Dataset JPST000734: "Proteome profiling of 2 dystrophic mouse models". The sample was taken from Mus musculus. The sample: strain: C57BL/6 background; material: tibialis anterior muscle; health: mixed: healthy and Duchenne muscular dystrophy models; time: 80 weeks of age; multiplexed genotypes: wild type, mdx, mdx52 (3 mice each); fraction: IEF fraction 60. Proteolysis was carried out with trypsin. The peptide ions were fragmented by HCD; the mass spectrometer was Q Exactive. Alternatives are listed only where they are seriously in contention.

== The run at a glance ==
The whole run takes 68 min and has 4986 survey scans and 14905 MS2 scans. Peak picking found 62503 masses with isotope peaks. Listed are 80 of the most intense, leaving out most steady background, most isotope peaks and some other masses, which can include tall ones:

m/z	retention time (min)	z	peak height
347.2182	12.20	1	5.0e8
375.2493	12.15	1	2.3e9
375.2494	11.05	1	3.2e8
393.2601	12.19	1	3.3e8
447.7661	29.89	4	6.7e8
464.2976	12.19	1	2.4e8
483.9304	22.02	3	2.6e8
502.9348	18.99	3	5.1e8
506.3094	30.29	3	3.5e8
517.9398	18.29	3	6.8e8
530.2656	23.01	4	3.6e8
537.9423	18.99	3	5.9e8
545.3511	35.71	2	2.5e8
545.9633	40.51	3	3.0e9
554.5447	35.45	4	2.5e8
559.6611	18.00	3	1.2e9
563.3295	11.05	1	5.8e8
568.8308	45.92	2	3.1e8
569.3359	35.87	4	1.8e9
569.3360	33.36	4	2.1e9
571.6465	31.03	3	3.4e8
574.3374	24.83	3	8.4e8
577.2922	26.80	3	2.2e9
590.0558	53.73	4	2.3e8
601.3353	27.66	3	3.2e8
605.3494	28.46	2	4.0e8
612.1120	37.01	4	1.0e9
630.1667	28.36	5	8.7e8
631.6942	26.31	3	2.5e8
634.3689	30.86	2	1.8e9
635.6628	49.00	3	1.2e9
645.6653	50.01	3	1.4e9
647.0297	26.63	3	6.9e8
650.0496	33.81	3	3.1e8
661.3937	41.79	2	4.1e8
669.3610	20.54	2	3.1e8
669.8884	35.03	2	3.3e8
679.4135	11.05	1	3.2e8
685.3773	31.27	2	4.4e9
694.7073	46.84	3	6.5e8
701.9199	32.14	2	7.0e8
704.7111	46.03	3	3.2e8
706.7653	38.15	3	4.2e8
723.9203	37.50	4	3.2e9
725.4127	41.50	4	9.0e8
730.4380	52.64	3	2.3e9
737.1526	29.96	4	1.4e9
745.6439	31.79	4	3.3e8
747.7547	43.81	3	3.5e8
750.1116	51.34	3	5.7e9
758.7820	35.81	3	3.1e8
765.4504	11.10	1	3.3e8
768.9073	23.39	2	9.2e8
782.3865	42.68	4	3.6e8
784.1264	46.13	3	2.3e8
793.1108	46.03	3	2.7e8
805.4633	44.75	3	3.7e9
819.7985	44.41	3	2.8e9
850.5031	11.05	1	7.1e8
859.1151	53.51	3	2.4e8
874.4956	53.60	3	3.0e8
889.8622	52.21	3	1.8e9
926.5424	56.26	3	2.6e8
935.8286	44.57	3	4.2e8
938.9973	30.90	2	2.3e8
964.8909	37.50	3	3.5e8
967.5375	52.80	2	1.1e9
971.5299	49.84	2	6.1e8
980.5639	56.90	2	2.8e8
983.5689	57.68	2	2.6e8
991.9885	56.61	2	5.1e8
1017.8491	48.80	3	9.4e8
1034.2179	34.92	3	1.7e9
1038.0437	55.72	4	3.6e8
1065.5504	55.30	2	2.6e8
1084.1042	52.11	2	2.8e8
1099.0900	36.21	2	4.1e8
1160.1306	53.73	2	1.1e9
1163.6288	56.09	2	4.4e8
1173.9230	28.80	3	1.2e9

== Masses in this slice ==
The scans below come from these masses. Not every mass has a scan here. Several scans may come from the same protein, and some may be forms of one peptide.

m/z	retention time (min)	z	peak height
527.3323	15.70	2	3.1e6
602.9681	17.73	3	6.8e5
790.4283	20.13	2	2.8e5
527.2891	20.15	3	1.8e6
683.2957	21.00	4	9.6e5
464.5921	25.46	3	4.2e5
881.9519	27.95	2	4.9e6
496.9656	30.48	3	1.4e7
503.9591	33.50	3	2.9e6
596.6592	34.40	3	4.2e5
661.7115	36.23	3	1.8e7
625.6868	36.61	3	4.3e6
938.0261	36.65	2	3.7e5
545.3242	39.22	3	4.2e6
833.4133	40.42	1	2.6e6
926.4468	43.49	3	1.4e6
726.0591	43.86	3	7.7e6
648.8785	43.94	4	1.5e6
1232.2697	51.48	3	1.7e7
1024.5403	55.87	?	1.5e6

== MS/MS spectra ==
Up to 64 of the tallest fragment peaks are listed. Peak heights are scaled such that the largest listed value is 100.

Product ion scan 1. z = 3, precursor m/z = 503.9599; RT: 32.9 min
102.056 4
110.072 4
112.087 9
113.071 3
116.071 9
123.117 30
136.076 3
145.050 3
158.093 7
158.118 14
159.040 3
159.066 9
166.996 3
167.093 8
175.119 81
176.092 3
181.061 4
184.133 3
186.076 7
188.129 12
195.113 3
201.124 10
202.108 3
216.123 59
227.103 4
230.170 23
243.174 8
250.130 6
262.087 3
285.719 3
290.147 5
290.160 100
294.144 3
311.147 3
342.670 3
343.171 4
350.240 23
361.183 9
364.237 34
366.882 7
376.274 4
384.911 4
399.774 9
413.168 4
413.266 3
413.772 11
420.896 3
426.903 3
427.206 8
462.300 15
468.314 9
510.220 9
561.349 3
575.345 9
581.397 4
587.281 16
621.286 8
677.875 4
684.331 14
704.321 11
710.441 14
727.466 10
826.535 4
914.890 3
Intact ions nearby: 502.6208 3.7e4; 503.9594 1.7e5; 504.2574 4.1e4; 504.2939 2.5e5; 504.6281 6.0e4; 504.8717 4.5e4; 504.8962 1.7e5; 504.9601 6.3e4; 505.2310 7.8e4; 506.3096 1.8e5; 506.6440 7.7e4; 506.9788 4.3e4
Candidate: [TMT6plex]-VRLEVPPEADR (99%)
From: Tenascin XB (Tnxb, A0A5F8MPH8)
Fragment ions:
ion	m/z
y1	175.119
y2	290.147
y3	361.183
y5	587.281
y5^2+	294.144
y6	684.331
y6^2+	342.670
b2^2+	243.174
b4	727.466
b4^2+	364.237
b5	826.535
b5^2+	413.772
b6^2+	462.300
b8^2+	575.345
y1-NH3	158.093
y3-H2O	343.171
b2-NH3	468.314
b3-NH3	581.397
b4-NH3	710.441
internal PEAD	413.168
internal PPEAD	510.220
immonium E	102.056
immonium R-NH3	112.087
tag ion	230.170

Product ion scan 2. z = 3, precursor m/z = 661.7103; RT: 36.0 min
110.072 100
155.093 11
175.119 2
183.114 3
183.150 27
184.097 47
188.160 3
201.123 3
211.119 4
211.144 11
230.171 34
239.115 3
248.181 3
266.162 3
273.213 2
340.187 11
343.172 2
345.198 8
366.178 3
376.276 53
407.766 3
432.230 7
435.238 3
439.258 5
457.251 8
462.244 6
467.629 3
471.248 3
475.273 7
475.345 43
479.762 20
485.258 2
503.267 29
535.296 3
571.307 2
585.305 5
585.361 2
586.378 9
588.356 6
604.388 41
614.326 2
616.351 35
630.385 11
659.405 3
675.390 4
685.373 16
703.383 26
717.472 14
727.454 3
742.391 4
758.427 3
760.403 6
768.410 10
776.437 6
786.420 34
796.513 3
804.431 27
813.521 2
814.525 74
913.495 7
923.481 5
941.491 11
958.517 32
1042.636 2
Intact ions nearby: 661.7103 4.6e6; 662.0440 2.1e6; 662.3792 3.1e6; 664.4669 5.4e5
Candidate: [TMT6plex]-DSALSTHK[Succinyl]PIEVK[TMT6plex] (90%)
From: Isoform 2 of LIM domain-binding protein 3 (Ldb3, Q9JKS4-2) (or a close relative)
Fragment ions:
ion	m/z
y1	376.276
y2	475.345
y3	604.388
y4	717.472
y5	814.525
y5^2+	407.766
y6	1042.636
b1	345.198
b2	432.230
b3	503.267
b4	616.351
b5	703.383
b6	804.431
b7	941.491
b7^2+	471.248
b8^2+	585.305
y3-H2O	586.378
y5-H2O	796.513
y9-H2O^2+	675.390
b3-H2O	485.258
b5-H2O	685.373
b6-H2O	786.420
b7-H2O	923.481
b7-H2O^2+	462.244
a3	475.273
a4	588.356
a6	776.437
a7	913.495
internal LS-H2O	183.114
internal PI-CO	183.150
internal LS	201.123
internal TH-CO	211.119
internal PI	211.144
internal TH	239.115
internal PIE	340.187
internal HK[Succinyl]	366.178
internal K[Succinyl]PI	439.258
immonium H	110.072
tag ion	230.171

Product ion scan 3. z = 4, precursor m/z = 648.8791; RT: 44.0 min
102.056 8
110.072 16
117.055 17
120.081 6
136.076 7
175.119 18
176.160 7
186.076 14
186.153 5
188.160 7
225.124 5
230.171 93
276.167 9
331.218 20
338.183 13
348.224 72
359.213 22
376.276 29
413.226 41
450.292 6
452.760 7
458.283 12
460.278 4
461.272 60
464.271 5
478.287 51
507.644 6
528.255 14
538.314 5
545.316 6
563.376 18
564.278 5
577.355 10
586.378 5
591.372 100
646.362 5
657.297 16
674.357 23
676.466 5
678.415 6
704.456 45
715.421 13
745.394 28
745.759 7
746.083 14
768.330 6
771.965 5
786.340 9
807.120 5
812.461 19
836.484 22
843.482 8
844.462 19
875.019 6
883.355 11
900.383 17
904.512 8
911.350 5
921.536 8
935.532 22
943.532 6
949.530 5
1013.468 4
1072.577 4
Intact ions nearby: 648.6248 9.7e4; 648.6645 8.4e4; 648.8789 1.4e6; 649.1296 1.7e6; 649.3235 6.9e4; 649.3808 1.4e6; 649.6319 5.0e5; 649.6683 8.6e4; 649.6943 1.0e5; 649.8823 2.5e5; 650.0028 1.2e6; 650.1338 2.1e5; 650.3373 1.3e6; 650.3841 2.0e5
Candidate: [TMT6plex]-EVSEAVVEK[TMT6plex]LEPEYRK[TMT6plex] (99%)
From: Basement membrane-specific heparan sulfate proteoglycan core protein (Hspg2, Q05793)
Fragment ions:
ion	m/z
y1	376.276
y3^2+	348.224
y5	921.536
y5^2+	461.272
y8^3+	507.644
y10^2+	875.019
b1	359.213
b2	458.283
b3	545.316
b4	674.357
b5	745.394
b6	844.462
b7	943.532
b8	1072.577
b9^2+	715.421
b10^2+	771.965
b11^2+	836.484
b13^2+	949.530
y3-NH3	678.415
y5-NH3	904.512
y5-NH3^2+	452.760
a1	331.218
a4	646.362
internal VEK[TMT6plex]	586.378
immonium E	102.056
immonium Y	136.076
tag ion	230.171

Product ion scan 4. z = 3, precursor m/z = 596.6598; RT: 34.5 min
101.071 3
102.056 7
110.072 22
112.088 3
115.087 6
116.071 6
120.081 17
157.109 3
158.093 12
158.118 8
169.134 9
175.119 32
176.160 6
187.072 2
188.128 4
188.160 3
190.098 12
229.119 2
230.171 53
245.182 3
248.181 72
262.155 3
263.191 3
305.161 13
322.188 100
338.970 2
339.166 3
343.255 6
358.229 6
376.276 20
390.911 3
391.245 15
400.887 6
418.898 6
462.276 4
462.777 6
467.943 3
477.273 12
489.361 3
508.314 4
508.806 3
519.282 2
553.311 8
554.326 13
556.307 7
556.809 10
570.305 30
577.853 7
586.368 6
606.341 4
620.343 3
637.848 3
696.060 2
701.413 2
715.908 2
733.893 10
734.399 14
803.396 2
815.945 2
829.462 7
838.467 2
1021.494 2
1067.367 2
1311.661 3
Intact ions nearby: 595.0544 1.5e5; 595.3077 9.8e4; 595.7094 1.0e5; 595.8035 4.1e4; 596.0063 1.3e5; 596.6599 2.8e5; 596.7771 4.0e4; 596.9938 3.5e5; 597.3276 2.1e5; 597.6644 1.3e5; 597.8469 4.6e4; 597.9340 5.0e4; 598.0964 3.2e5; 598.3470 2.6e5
Candidate: [TMT6plex]-QGRPVGEGEVLDFR (90%)
From: Nidogen-2 (Nid2, O88322)
Fragment ions:
ion	m/z
y1	175.119
y2	322.188
y9	1021.494
b1	358.229
b7^2+	477.273
b9^2+	570.305
b12^2+	733.893
y1-H2O	157.109
y1-NH3	158.093
y2-NH3	305.161
b3-NH3	554.326
immonium Q	101.071
immonium E	102.056
immonium R-NH3	112.088
immonium F	120.081
tag ion	230.171
b12^2+ iso1	734.399

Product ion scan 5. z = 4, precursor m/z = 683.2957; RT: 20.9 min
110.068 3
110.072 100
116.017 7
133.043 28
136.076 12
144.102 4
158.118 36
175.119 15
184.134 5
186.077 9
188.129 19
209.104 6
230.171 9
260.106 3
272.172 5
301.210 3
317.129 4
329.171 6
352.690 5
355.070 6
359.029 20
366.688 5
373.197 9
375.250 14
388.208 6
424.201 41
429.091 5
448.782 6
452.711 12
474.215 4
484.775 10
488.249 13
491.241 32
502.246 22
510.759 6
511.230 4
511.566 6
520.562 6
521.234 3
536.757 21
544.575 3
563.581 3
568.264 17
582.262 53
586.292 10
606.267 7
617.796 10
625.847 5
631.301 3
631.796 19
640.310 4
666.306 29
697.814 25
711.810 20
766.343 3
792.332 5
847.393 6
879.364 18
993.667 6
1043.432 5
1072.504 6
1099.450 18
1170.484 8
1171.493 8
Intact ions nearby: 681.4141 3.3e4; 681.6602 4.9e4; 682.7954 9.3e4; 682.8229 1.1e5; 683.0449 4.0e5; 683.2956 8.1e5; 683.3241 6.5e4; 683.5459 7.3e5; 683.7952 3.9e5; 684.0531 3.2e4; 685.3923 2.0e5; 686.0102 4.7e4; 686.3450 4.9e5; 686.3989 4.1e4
Candidate: [TMT6plex]-GRC[Carbamidomethyl]EDGVC[Carbamidomethyl]VC[Carbamidomethyl]HAGYSGEDC[Carbamidomethyl]GVR selected as M+1 (99%)
From: Tenascin XB (Tnxb, A0A5F8MPH8)
Fragment ions:
ion	m/z
y1	175.119
y4	491.241
y5	606.267
y7	792.332
y8	879.364
y10	1099.450
y11	1170.484
b4^2+	366.688
b5	847.393
b5^2+	424.201
b6^2+	452.711
b7^2+	502.246
b8^2+	582.262
b9^2+	631.796
b10^2+	711.810
b11^3+	520.562
y4-NH3	474.215
b3-NH3	586.292
internal HA	209.104
internal VC[Carbamidomethyl]	260.106
internal GVC[Carbamidomethyl]	317.129
immonium H	110.072
immonium C(cam)	133.043
immonium Y	136.076
tag ion	230.171
y11 iso1	1171.493

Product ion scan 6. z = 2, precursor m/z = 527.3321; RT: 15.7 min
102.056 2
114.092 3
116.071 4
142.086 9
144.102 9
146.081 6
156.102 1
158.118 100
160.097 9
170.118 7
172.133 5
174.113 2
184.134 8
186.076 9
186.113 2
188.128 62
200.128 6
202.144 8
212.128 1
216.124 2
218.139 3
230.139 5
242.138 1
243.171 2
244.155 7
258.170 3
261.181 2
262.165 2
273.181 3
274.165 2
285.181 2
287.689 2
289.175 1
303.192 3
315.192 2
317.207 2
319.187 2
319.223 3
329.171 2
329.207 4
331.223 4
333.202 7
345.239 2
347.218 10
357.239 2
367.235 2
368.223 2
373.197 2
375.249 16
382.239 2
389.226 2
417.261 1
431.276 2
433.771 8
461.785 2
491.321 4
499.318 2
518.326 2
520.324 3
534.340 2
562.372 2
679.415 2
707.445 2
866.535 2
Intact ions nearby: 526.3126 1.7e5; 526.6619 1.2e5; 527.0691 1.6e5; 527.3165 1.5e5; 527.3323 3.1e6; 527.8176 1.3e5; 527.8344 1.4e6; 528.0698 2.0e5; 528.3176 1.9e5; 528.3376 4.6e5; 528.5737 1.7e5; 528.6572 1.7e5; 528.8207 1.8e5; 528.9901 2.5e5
Candidate: unassigned

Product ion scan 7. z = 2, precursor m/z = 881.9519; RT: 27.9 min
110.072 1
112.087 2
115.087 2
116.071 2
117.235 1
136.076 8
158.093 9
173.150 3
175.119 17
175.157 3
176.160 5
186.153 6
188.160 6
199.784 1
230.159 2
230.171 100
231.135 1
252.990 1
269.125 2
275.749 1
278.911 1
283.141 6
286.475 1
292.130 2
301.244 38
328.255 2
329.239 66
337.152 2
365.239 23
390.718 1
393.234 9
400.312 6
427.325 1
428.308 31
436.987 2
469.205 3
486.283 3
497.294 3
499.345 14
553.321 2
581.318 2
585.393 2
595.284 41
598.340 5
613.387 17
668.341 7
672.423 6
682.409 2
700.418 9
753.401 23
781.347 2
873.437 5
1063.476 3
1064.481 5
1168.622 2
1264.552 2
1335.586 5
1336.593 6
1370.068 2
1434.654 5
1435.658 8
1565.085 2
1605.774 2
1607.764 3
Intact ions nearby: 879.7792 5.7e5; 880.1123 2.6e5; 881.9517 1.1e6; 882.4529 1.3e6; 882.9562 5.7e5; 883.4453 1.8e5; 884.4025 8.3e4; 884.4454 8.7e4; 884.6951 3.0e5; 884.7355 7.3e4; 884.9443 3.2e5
Candidate: [TMT6plex]-VVANSPANADYQER (99%)
From: Isoform 2 of LIM domain-binding protein 3 (Ldb3, Q9JKS4-2) (or a close relative)
Fragment ions:
ion	m/z
y1	175.119
y4	595.284
y6	781.347
y9	1063.476
y11	1264.552
y12	1335.586
y13	1434.654
b1	329.239
b2	428.308
b3	499.345
b4	613.387
b5	700.418
b10	1168.622
y1-NH3	158.093
b5-H2O	682.409
a1	301.244
a2	400.312
a4	585.393
a5	672.423
parent-NH3^2+	873.437
internal PAN	283.141
internal YQ	292.130
internal PANAD	469.205
immonium R-NH3	112.087
immonium Y	136.076
tag ion	230.171
y12 iso1	1336.593
y13 iso1	1435.658

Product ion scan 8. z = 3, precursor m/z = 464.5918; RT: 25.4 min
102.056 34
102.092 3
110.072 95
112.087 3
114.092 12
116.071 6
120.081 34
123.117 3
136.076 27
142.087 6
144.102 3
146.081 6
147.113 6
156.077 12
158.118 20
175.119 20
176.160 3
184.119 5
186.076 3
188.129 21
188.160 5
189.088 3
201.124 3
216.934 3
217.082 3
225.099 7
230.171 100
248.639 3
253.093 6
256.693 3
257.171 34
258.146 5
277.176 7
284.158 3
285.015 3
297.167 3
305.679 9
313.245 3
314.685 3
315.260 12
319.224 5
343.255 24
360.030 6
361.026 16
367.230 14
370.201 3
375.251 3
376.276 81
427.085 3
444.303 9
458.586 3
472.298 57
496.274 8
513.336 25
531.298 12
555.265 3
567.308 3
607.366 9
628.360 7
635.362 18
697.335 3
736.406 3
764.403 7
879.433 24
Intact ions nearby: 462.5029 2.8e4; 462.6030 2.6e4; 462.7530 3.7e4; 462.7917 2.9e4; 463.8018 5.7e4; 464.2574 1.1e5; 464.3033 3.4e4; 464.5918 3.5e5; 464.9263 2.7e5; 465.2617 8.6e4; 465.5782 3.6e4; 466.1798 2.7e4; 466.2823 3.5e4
Candidate: [TMT6plex]-LEYEDHK[TMT6plex] (98%)
From: Heterogeneous nuclear ribonucleoprotein Q (Syncrip, Q7TMK9)
Fragment ions:
ion	m/z
y1	376.276
y2	513.336
y2^2+	257.171
y3	628.360
y3^2+	314.685
b1	343.255
b2	472.298
b3	635.362
b4	764.403
b5	879.433
y3-H2O^2+	305.679
y4-H2O^2+	370.201
a1	315.260
a2	444.303
a3	607.366
a4	736.406
parent-H2O^3+	458.586
internal DH-CO	225.099
internal DH	253.093
immonium E	102.056
immonium H	110.072
immonium Y	136.076
tag ion	230.171

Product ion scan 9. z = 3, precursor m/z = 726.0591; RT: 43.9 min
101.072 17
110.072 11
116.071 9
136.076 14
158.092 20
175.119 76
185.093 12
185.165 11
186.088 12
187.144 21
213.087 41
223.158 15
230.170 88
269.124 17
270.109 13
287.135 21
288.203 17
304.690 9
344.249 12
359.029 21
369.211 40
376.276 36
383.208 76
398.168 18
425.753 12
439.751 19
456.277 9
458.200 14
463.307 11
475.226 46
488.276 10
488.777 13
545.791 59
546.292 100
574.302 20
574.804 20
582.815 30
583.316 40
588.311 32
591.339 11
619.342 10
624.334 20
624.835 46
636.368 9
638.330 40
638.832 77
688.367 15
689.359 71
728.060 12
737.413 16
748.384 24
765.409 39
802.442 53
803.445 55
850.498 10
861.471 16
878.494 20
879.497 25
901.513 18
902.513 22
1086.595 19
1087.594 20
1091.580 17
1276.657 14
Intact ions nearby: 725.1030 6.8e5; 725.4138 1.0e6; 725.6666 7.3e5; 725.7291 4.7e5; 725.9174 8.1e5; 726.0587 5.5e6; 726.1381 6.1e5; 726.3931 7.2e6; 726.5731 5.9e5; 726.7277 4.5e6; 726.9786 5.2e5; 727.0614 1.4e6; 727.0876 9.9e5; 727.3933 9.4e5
Candidate: [TMT6plex]-RSYELPDGQVITIGNER (99%)
From: Beta-actin-like protein 2 (Actbl2, Q8BFZ3)
Fragment ions:
ion	m/z
y1	175.119
y4	475.226
y5	588.311
y6	689.359
y7	802.442
y8	901.513
y10	1086.595
b3	636.368
b4	765.409
b4^2+	383.208
b5	878.494
b5^2+	439.751
b6^2+	488.276
b7^2+	545.791
b8^2+	574.302
b9^2+	638.330
y1-NH3	158.092
y2-NH3	287.135
y4-NH3	458.200
b2-NH3	456.277
b3-NH3	619.342
b4-NH3	748.384
b5-NH3	861.471
a4	737.413
a5	850.498
internal PD-CO	185.093
internal GQ	186.088
internal PD	213.087
internal PDG	270.109
internal PDGQ	398.168
immonium Q	101.072
immonium Y	136.076
tag ion	230.170
b8^2+ iso1	574.804
y7 iso1	803.445
y10 iso1	1087.594

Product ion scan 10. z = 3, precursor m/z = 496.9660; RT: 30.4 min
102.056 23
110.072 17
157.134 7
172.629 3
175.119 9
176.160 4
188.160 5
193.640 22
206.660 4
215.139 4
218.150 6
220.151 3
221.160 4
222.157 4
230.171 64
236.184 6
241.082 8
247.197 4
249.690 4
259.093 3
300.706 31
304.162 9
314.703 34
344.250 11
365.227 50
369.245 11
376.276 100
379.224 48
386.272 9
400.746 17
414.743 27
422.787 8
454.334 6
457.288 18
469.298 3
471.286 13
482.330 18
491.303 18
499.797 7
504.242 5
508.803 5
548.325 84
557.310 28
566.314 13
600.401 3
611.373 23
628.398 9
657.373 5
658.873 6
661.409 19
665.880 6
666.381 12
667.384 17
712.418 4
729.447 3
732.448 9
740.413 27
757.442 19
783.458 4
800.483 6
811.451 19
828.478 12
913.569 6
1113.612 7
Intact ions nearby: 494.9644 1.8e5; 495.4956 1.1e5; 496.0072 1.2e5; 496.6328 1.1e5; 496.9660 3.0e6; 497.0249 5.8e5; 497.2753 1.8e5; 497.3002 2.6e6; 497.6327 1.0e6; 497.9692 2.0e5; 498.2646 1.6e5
Candidate: [TMT6plex]-ELREATSPK[TMT6plex] (80%)
From: Epidermal growth factor receptor (Egfr, Q01279), if the peptide is right
Fragment ions:
ion	m/z
y1	376.276
y4	661.409
y5	732.448
b3	628.398
b3^2+	314.703
b4	757.442
b4^2+	379.224
b5	828.478
b5^2+	414.743
b8	1113.612
b8^2+	557.310
b3-NH3	611.373
b4-NH3	740.413
b5-NH3	811.451
a3	600.401
a4	729.447
a5	800.483
immonium E	102.056
tag ion	230.171

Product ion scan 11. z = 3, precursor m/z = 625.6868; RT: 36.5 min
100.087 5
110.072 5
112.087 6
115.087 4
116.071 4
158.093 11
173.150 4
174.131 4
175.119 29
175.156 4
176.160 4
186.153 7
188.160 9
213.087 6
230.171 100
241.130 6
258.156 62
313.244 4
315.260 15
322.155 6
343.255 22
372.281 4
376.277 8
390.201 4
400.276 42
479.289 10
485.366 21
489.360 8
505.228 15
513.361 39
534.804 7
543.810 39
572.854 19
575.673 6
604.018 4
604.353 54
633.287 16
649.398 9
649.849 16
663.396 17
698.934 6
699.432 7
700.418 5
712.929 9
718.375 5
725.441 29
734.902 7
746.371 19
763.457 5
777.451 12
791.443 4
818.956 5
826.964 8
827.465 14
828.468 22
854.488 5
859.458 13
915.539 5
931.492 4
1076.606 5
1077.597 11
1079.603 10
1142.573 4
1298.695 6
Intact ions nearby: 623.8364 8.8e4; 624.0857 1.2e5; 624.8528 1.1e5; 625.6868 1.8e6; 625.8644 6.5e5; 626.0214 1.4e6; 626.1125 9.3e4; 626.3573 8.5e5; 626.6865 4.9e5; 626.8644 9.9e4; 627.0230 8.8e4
Candidate: [TMT6plex]-LGLPDENK[TMT6plex]VEM[Oxidation]R (99%)
From: Chloride channel CLIC-like protein 1 (Clcc1, Q99LI2)
Fragment ions:
ion	m/z
y1	175.119
y2	322.155
b1	343.255
b2	400.276
b3	513.361
b5	725.441
b6	854.488
b8^2+	663.396
b9^2+	712.929
b10^2+	777.451
y1-NH3	158.093
y2-CH4SO	258.156
y9-CH4SO	1298.695
a1	315.260
a2	372.281
a3	485.366
parent-CH4SO^3+	604.353
internal ENK[TMT6plex]V	700.418
immonium R-NH3	112.087
tag ion	230.171

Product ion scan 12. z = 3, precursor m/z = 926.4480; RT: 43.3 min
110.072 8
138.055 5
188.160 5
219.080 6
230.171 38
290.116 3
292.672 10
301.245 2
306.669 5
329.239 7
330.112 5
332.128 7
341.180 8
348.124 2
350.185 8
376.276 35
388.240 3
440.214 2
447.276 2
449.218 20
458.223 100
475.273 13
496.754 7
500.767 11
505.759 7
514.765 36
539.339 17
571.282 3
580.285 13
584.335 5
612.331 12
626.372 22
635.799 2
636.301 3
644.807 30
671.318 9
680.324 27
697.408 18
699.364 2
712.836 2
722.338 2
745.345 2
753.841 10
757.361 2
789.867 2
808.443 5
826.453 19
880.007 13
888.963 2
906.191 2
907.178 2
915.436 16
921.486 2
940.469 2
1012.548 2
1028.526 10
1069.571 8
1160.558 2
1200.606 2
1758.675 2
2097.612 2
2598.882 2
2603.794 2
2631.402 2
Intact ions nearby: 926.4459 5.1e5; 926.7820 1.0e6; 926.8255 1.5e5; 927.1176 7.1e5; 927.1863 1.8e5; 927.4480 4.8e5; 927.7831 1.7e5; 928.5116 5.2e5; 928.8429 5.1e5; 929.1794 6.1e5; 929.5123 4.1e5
Candidate: [TMT6plex]-ASSHSTDLMEAM[Oxidation]AMGSVEASYK[TMT6plex] (98%)
From: Isoform M1 of Pyruvate kinase PKM (Pkm, P52480-2)
Fragment ions:
ion	m/z
y1	376.276
y2	539.339
y3	626.372
y4	697.408
y5	826.453
y7	1012.548
y8	1069.571
y9	1200.606
b2	388.240
b3	475.273
b4	612.331
b4^2+	306.669
b5	699.364
b5^2+	350.185
b7	915.436
b7^2+	458.223
b8	1028.526
b8^2+	514.765
b9^2+	580.285
b10^2+	644.807
b11^2+	680.324
b12^2+	753.841
y5-H2O	808.443
b5-H2O^2+	341.180
b7-H2O^2+	449.218
b8-H2O^2+	505.759
b9-H2O^2+	571.282
b10-H2O^2+	635.799
b11-H2O^2+	671.318
a3	447.276
a4	584.335
internal AM[Oxidation]	219.080
internal AM[Oxidation]A	290.116
internal EAM[Oxidation]-H2O	330.112
internal MEA	332.128
internal EAM[Oxidation]	348.124
immonium H	110.072
tag ion	230.171
b10-H2O^2+ iso1	636.301

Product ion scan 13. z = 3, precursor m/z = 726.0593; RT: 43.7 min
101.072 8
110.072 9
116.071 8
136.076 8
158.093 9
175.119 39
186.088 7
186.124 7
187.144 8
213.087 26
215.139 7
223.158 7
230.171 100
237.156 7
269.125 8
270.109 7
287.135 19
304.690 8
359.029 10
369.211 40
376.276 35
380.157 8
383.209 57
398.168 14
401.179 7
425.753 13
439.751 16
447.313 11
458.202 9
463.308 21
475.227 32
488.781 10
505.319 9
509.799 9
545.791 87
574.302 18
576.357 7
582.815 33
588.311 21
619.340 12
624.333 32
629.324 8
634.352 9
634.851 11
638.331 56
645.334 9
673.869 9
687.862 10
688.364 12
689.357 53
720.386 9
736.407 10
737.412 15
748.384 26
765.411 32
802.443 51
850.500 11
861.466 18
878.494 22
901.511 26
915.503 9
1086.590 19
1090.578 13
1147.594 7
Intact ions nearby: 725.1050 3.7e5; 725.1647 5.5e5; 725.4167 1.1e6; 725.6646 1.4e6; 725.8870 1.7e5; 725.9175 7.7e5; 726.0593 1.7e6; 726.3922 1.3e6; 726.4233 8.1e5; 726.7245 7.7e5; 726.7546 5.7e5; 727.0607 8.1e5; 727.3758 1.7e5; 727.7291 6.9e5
Same precursor as scan 9 and at about the same time. Recurring here: scan 9's b9^2+, y1, y4, y5, y6, y7, y8 and y10.
Candidate: [TMT6plex]-RSYELPDGQVITIGNER (99%)
From: Beta-actin-like protein 2 (Actbl2, Q8BFZ3)
Fragment ions:
ion	m/z
y1	175.119
y4	475.227
y5	588.311
y6	689.357
y7	802.443
y8	901.511
y10	1086.590
b2^2+	237.156
b4	765.411
b4^2+	383.209
b5	878.494
b5^2+	439.751
b7	1090.578
b7^2+	545.791
b8	1147.594
b8^2+	574.302
b9^2+	638.331
b10^2+	687.862
y1-NH3	158.093
y2-NH3	287.135
y3-NH3	401.179
y4-NH3	458.202
b3-NH3	619.340
b4-NH3	748.384
b5-NH3	861.466
b9-H2O^2+	629.324
a4	737.412
a5	850.500
parent-NH3^3+	720.386
internal GQ	186.088
internal IT-CO	187.144
internal PD	213.087
internal IT	215.139
internal PDG	270.109
internal PDGQ	398.168
immonium Q	101.072
immonium Y	136.076
tag ion	230.171
b10^2+ iso1	688.364

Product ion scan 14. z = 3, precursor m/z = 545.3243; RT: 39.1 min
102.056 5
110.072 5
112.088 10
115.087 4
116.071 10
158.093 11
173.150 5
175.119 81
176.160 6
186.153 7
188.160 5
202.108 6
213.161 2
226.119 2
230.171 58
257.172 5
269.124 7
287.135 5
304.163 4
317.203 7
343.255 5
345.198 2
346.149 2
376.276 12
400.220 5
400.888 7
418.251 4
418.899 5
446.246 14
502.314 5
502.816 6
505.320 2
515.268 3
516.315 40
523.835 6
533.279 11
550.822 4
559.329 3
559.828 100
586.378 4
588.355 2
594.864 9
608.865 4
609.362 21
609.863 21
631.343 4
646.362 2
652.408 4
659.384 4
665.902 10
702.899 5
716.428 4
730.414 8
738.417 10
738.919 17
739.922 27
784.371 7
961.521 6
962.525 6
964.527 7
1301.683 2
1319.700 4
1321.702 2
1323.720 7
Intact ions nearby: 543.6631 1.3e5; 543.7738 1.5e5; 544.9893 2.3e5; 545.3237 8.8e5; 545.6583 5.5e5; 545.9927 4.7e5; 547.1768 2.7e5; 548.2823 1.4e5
Candidate: [TMT6plex]-SESLK[TMT6plex]DVLER (99%)
From: Bisphosphoglycerate mutase (Bpgm, P15327)
Fragment ions:
ion	m/z
y1	175.119
y2	304.163
y4	516.315
y5	631.343
y8^2+	594.864
y9^2+	659.384
b1	317.203
b2	446.246
b3	533.279
b4	646.362
b5^2+	502.314
b6^2+	559.828
b7^2+	609.362
b8^2+	665.902
y1-NH3	158.093
y2-NH3	287.135
y3-NH3	400.220
b3-H2O	515.268
b6-H2O^2+	550.822
a2	418.251
internal VL	213.161
internal LK[TMT6plex]D	586.378
immonium E	102.056
immonium R-NH3	112.088
tag ion	230.171
b5^2+ iso1	502.816
b7^2+ iso1	609.863

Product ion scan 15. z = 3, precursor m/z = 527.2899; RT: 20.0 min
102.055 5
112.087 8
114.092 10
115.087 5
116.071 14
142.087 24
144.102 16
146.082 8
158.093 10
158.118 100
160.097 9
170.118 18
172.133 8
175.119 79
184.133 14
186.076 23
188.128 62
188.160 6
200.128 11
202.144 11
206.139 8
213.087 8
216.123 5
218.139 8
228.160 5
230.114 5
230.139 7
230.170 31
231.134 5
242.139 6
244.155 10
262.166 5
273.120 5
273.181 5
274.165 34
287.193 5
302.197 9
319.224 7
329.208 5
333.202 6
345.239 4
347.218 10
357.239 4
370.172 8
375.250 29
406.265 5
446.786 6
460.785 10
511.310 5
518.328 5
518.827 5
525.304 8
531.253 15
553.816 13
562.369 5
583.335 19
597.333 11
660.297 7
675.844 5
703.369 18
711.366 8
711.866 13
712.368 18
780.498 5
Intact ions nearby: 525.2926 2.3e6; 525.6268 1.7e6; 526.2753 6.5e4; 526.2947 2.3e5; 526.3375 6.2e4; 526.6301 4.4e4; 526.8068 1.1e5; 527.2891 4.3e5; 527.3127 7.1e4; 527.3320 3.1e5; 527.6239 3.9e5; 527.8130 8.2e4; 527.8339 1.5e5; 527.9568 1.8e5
Candidate: [TMT6plex]-GFK[TMT6plex]EEGSPDR (99%)
From: Golgin subfamily A member 3 (Golga3, P55937)
Fragment ions:
ion	m/z
y1	175.119
y5	531.253
y6	660.297
b1	287.193
b4^2+	460.785
b5^2+	525.304
b6^2+	553.816
b7^2+	597.333
b9^2+	703.369
y1-NH3	158.093
y2-NH3	273.120
y3-NH3	370.172
a2	406.265
immonium E	102.055
immonium R-NH3	112.087
tag ion	230.170

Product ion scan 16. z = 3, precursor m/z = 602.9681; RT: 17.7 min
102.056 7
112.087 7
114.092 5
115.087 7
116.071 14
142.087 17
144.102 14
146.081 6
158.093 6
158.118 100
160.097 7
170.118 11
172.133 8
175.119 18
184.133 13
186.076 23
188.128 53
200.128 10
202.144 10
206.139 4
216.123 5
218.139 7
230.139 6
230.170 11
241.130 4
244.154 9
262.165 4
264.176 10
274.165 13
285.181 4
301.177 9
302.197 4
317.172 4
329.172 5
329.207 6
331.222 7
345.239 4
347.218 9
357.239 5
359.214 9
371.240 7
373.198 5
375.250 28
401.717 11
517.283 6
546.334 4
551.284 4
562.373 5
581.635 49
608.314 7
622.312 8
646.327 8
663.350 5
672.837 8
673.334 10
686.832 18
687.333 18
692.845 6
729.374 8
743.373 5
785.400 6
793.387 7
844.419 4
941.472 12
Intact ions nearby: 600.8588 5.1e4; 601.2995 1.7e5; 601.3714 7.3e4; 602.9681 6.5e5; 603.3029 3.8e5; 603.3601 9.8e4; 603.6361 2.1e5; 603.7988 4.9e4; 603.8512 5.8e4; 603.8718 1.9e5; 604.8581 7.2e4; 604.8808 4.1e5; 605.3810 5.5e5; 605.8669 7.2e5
Candidate: [TMT6plex]-ETGERPSNE[Methyl]EIM[Oxidation]R (30%) or [TMT6plex]-ETGERPSNEE[Methyl]IM[Oxidation]R (5%)
These differ only in where the modification sits.
From: Mitochondrial proton/calcium exchanger protein (Letm1, Q9Z2I0), if the peptide is right
Fragment ions under the best match:
ion	m/z
y1	175.119
b1	359.214
b3	517.283
b4	646.327
b5^2+	401.717
b9^2+	622.312
b10^2+	686.832
b11^2+	743.373
y1-NH3	158.093
y3-CH4SO	371.240
y7-CH4SO	844.419
y8-CH4SO	941.472
b5-NH3	785.400
a1	331.222
parent-CH4SO^3+	581.635
immonium E	102.056
immonium R-NH3	112.087
tag ion	230.170
b10^2+ iso1	687.333

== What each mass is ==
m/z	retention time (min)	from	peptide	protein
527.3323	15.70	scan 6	unlabelled	-
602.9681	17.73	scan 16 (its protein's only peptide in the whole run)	[TMT6plex]-ETGERPSNE[Methyl]EIM[Oxidation]R (only a guess)	Letm1, if the peptide is right (rests on one peptide)
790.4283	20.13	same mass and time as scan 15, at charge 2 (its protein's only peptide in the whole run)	[TMT6plex]-GFK[TMT6plex]EEGSPDR	Golga3 (rests on one peptide)
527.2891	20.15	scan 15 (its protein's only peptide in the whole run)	[TMT6plex]-GFK[TMT6plex]EEGSPDR	Golga3 (rests on one peptide)
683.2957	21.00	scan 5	[TMT6plex]-GRC[Carbamidomethyl]EDGVC[Carbamidomethyl]VC[Carbamidomethyl]HAGYSGEDC[Carbamidomethyl]GVR selected as M+1	Tnxb
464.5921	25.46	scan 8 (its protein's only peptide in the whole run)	[TMT6plex]-LEYEDHK[TMT6plex]	Syncrip (rests on one peptide)
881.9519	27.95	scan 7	[TMT6plex]-VVANSPANADYQER	Ldb3 (or a close relative)
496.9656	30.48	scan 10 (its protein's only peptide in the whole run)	[TMT6plex]-ELREATSPK[TMT6plex] (uncertain)	Egfr, if the peptide is right (rests on one peptide)
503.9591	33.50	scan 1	[TMT6plex]-VRLEVPPEADR	Tnxb
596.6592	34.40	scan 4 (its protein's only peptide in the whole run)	[TMT6plex]-QGRPVGEGEVLDFR	Nid2 (rests on one peptide)
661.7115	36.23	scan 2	[TMT6plex]-DSALSTHK[Succinyl]PIEVK[TMT6plex]	Ldb3 (or a close relative)
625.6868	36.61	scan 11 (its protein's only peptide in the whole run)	[TMT6plex]-LGLPDENK[TMT6plex]VEM[Oxidation]R	Clcc1 (rests on one peptide)
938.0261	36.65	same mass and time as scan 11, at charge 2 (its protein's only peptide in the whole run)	[TMT6plex]-LGLPDENK[TMT6plex]VEM[Oxidation]R	Clcc1 (rests on one peptide)
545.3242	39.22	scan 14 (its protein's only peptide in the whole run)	[TMT6plex]-SESLK[TMT6plex]DVLER	Bpgm (rests on one peptide)
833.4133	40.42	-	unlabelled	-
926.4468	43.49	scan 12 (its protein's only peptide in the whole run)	[TMT6plex]-ASSHSTDLMEAM[Oxidation]AMGSVEASYK[TMT6plex]	Pkm (rests on one peptide)
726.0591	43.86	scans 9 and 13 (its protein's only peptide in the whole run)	[TMT6plex]-RSYELPDGQVITIGNER	Actbl2 (rests on one peptide)
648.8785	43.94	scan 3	[TMT6plex]-EVSEAVVEK[TMT6plex]LEPEYRK[TMT6plex]	Hspg2
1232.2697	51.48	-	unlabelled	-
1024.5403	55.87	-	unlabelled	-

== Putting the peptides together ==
- Scans 1 and 5: 2 peptides of Tenascin XB (Tnxb, A0A5F8MPH8). These scans cover residues 430-451 and 869-879 of its 4356 residues.
- Scans 2 and 7: 2 peptides of Isoform 2 of LIM domain-binding protein 3 (Ldb3, Q9JKS4-2). These scans cover residues 108-121 and 129-141 of its 684 residues. Each could also come from a close relative.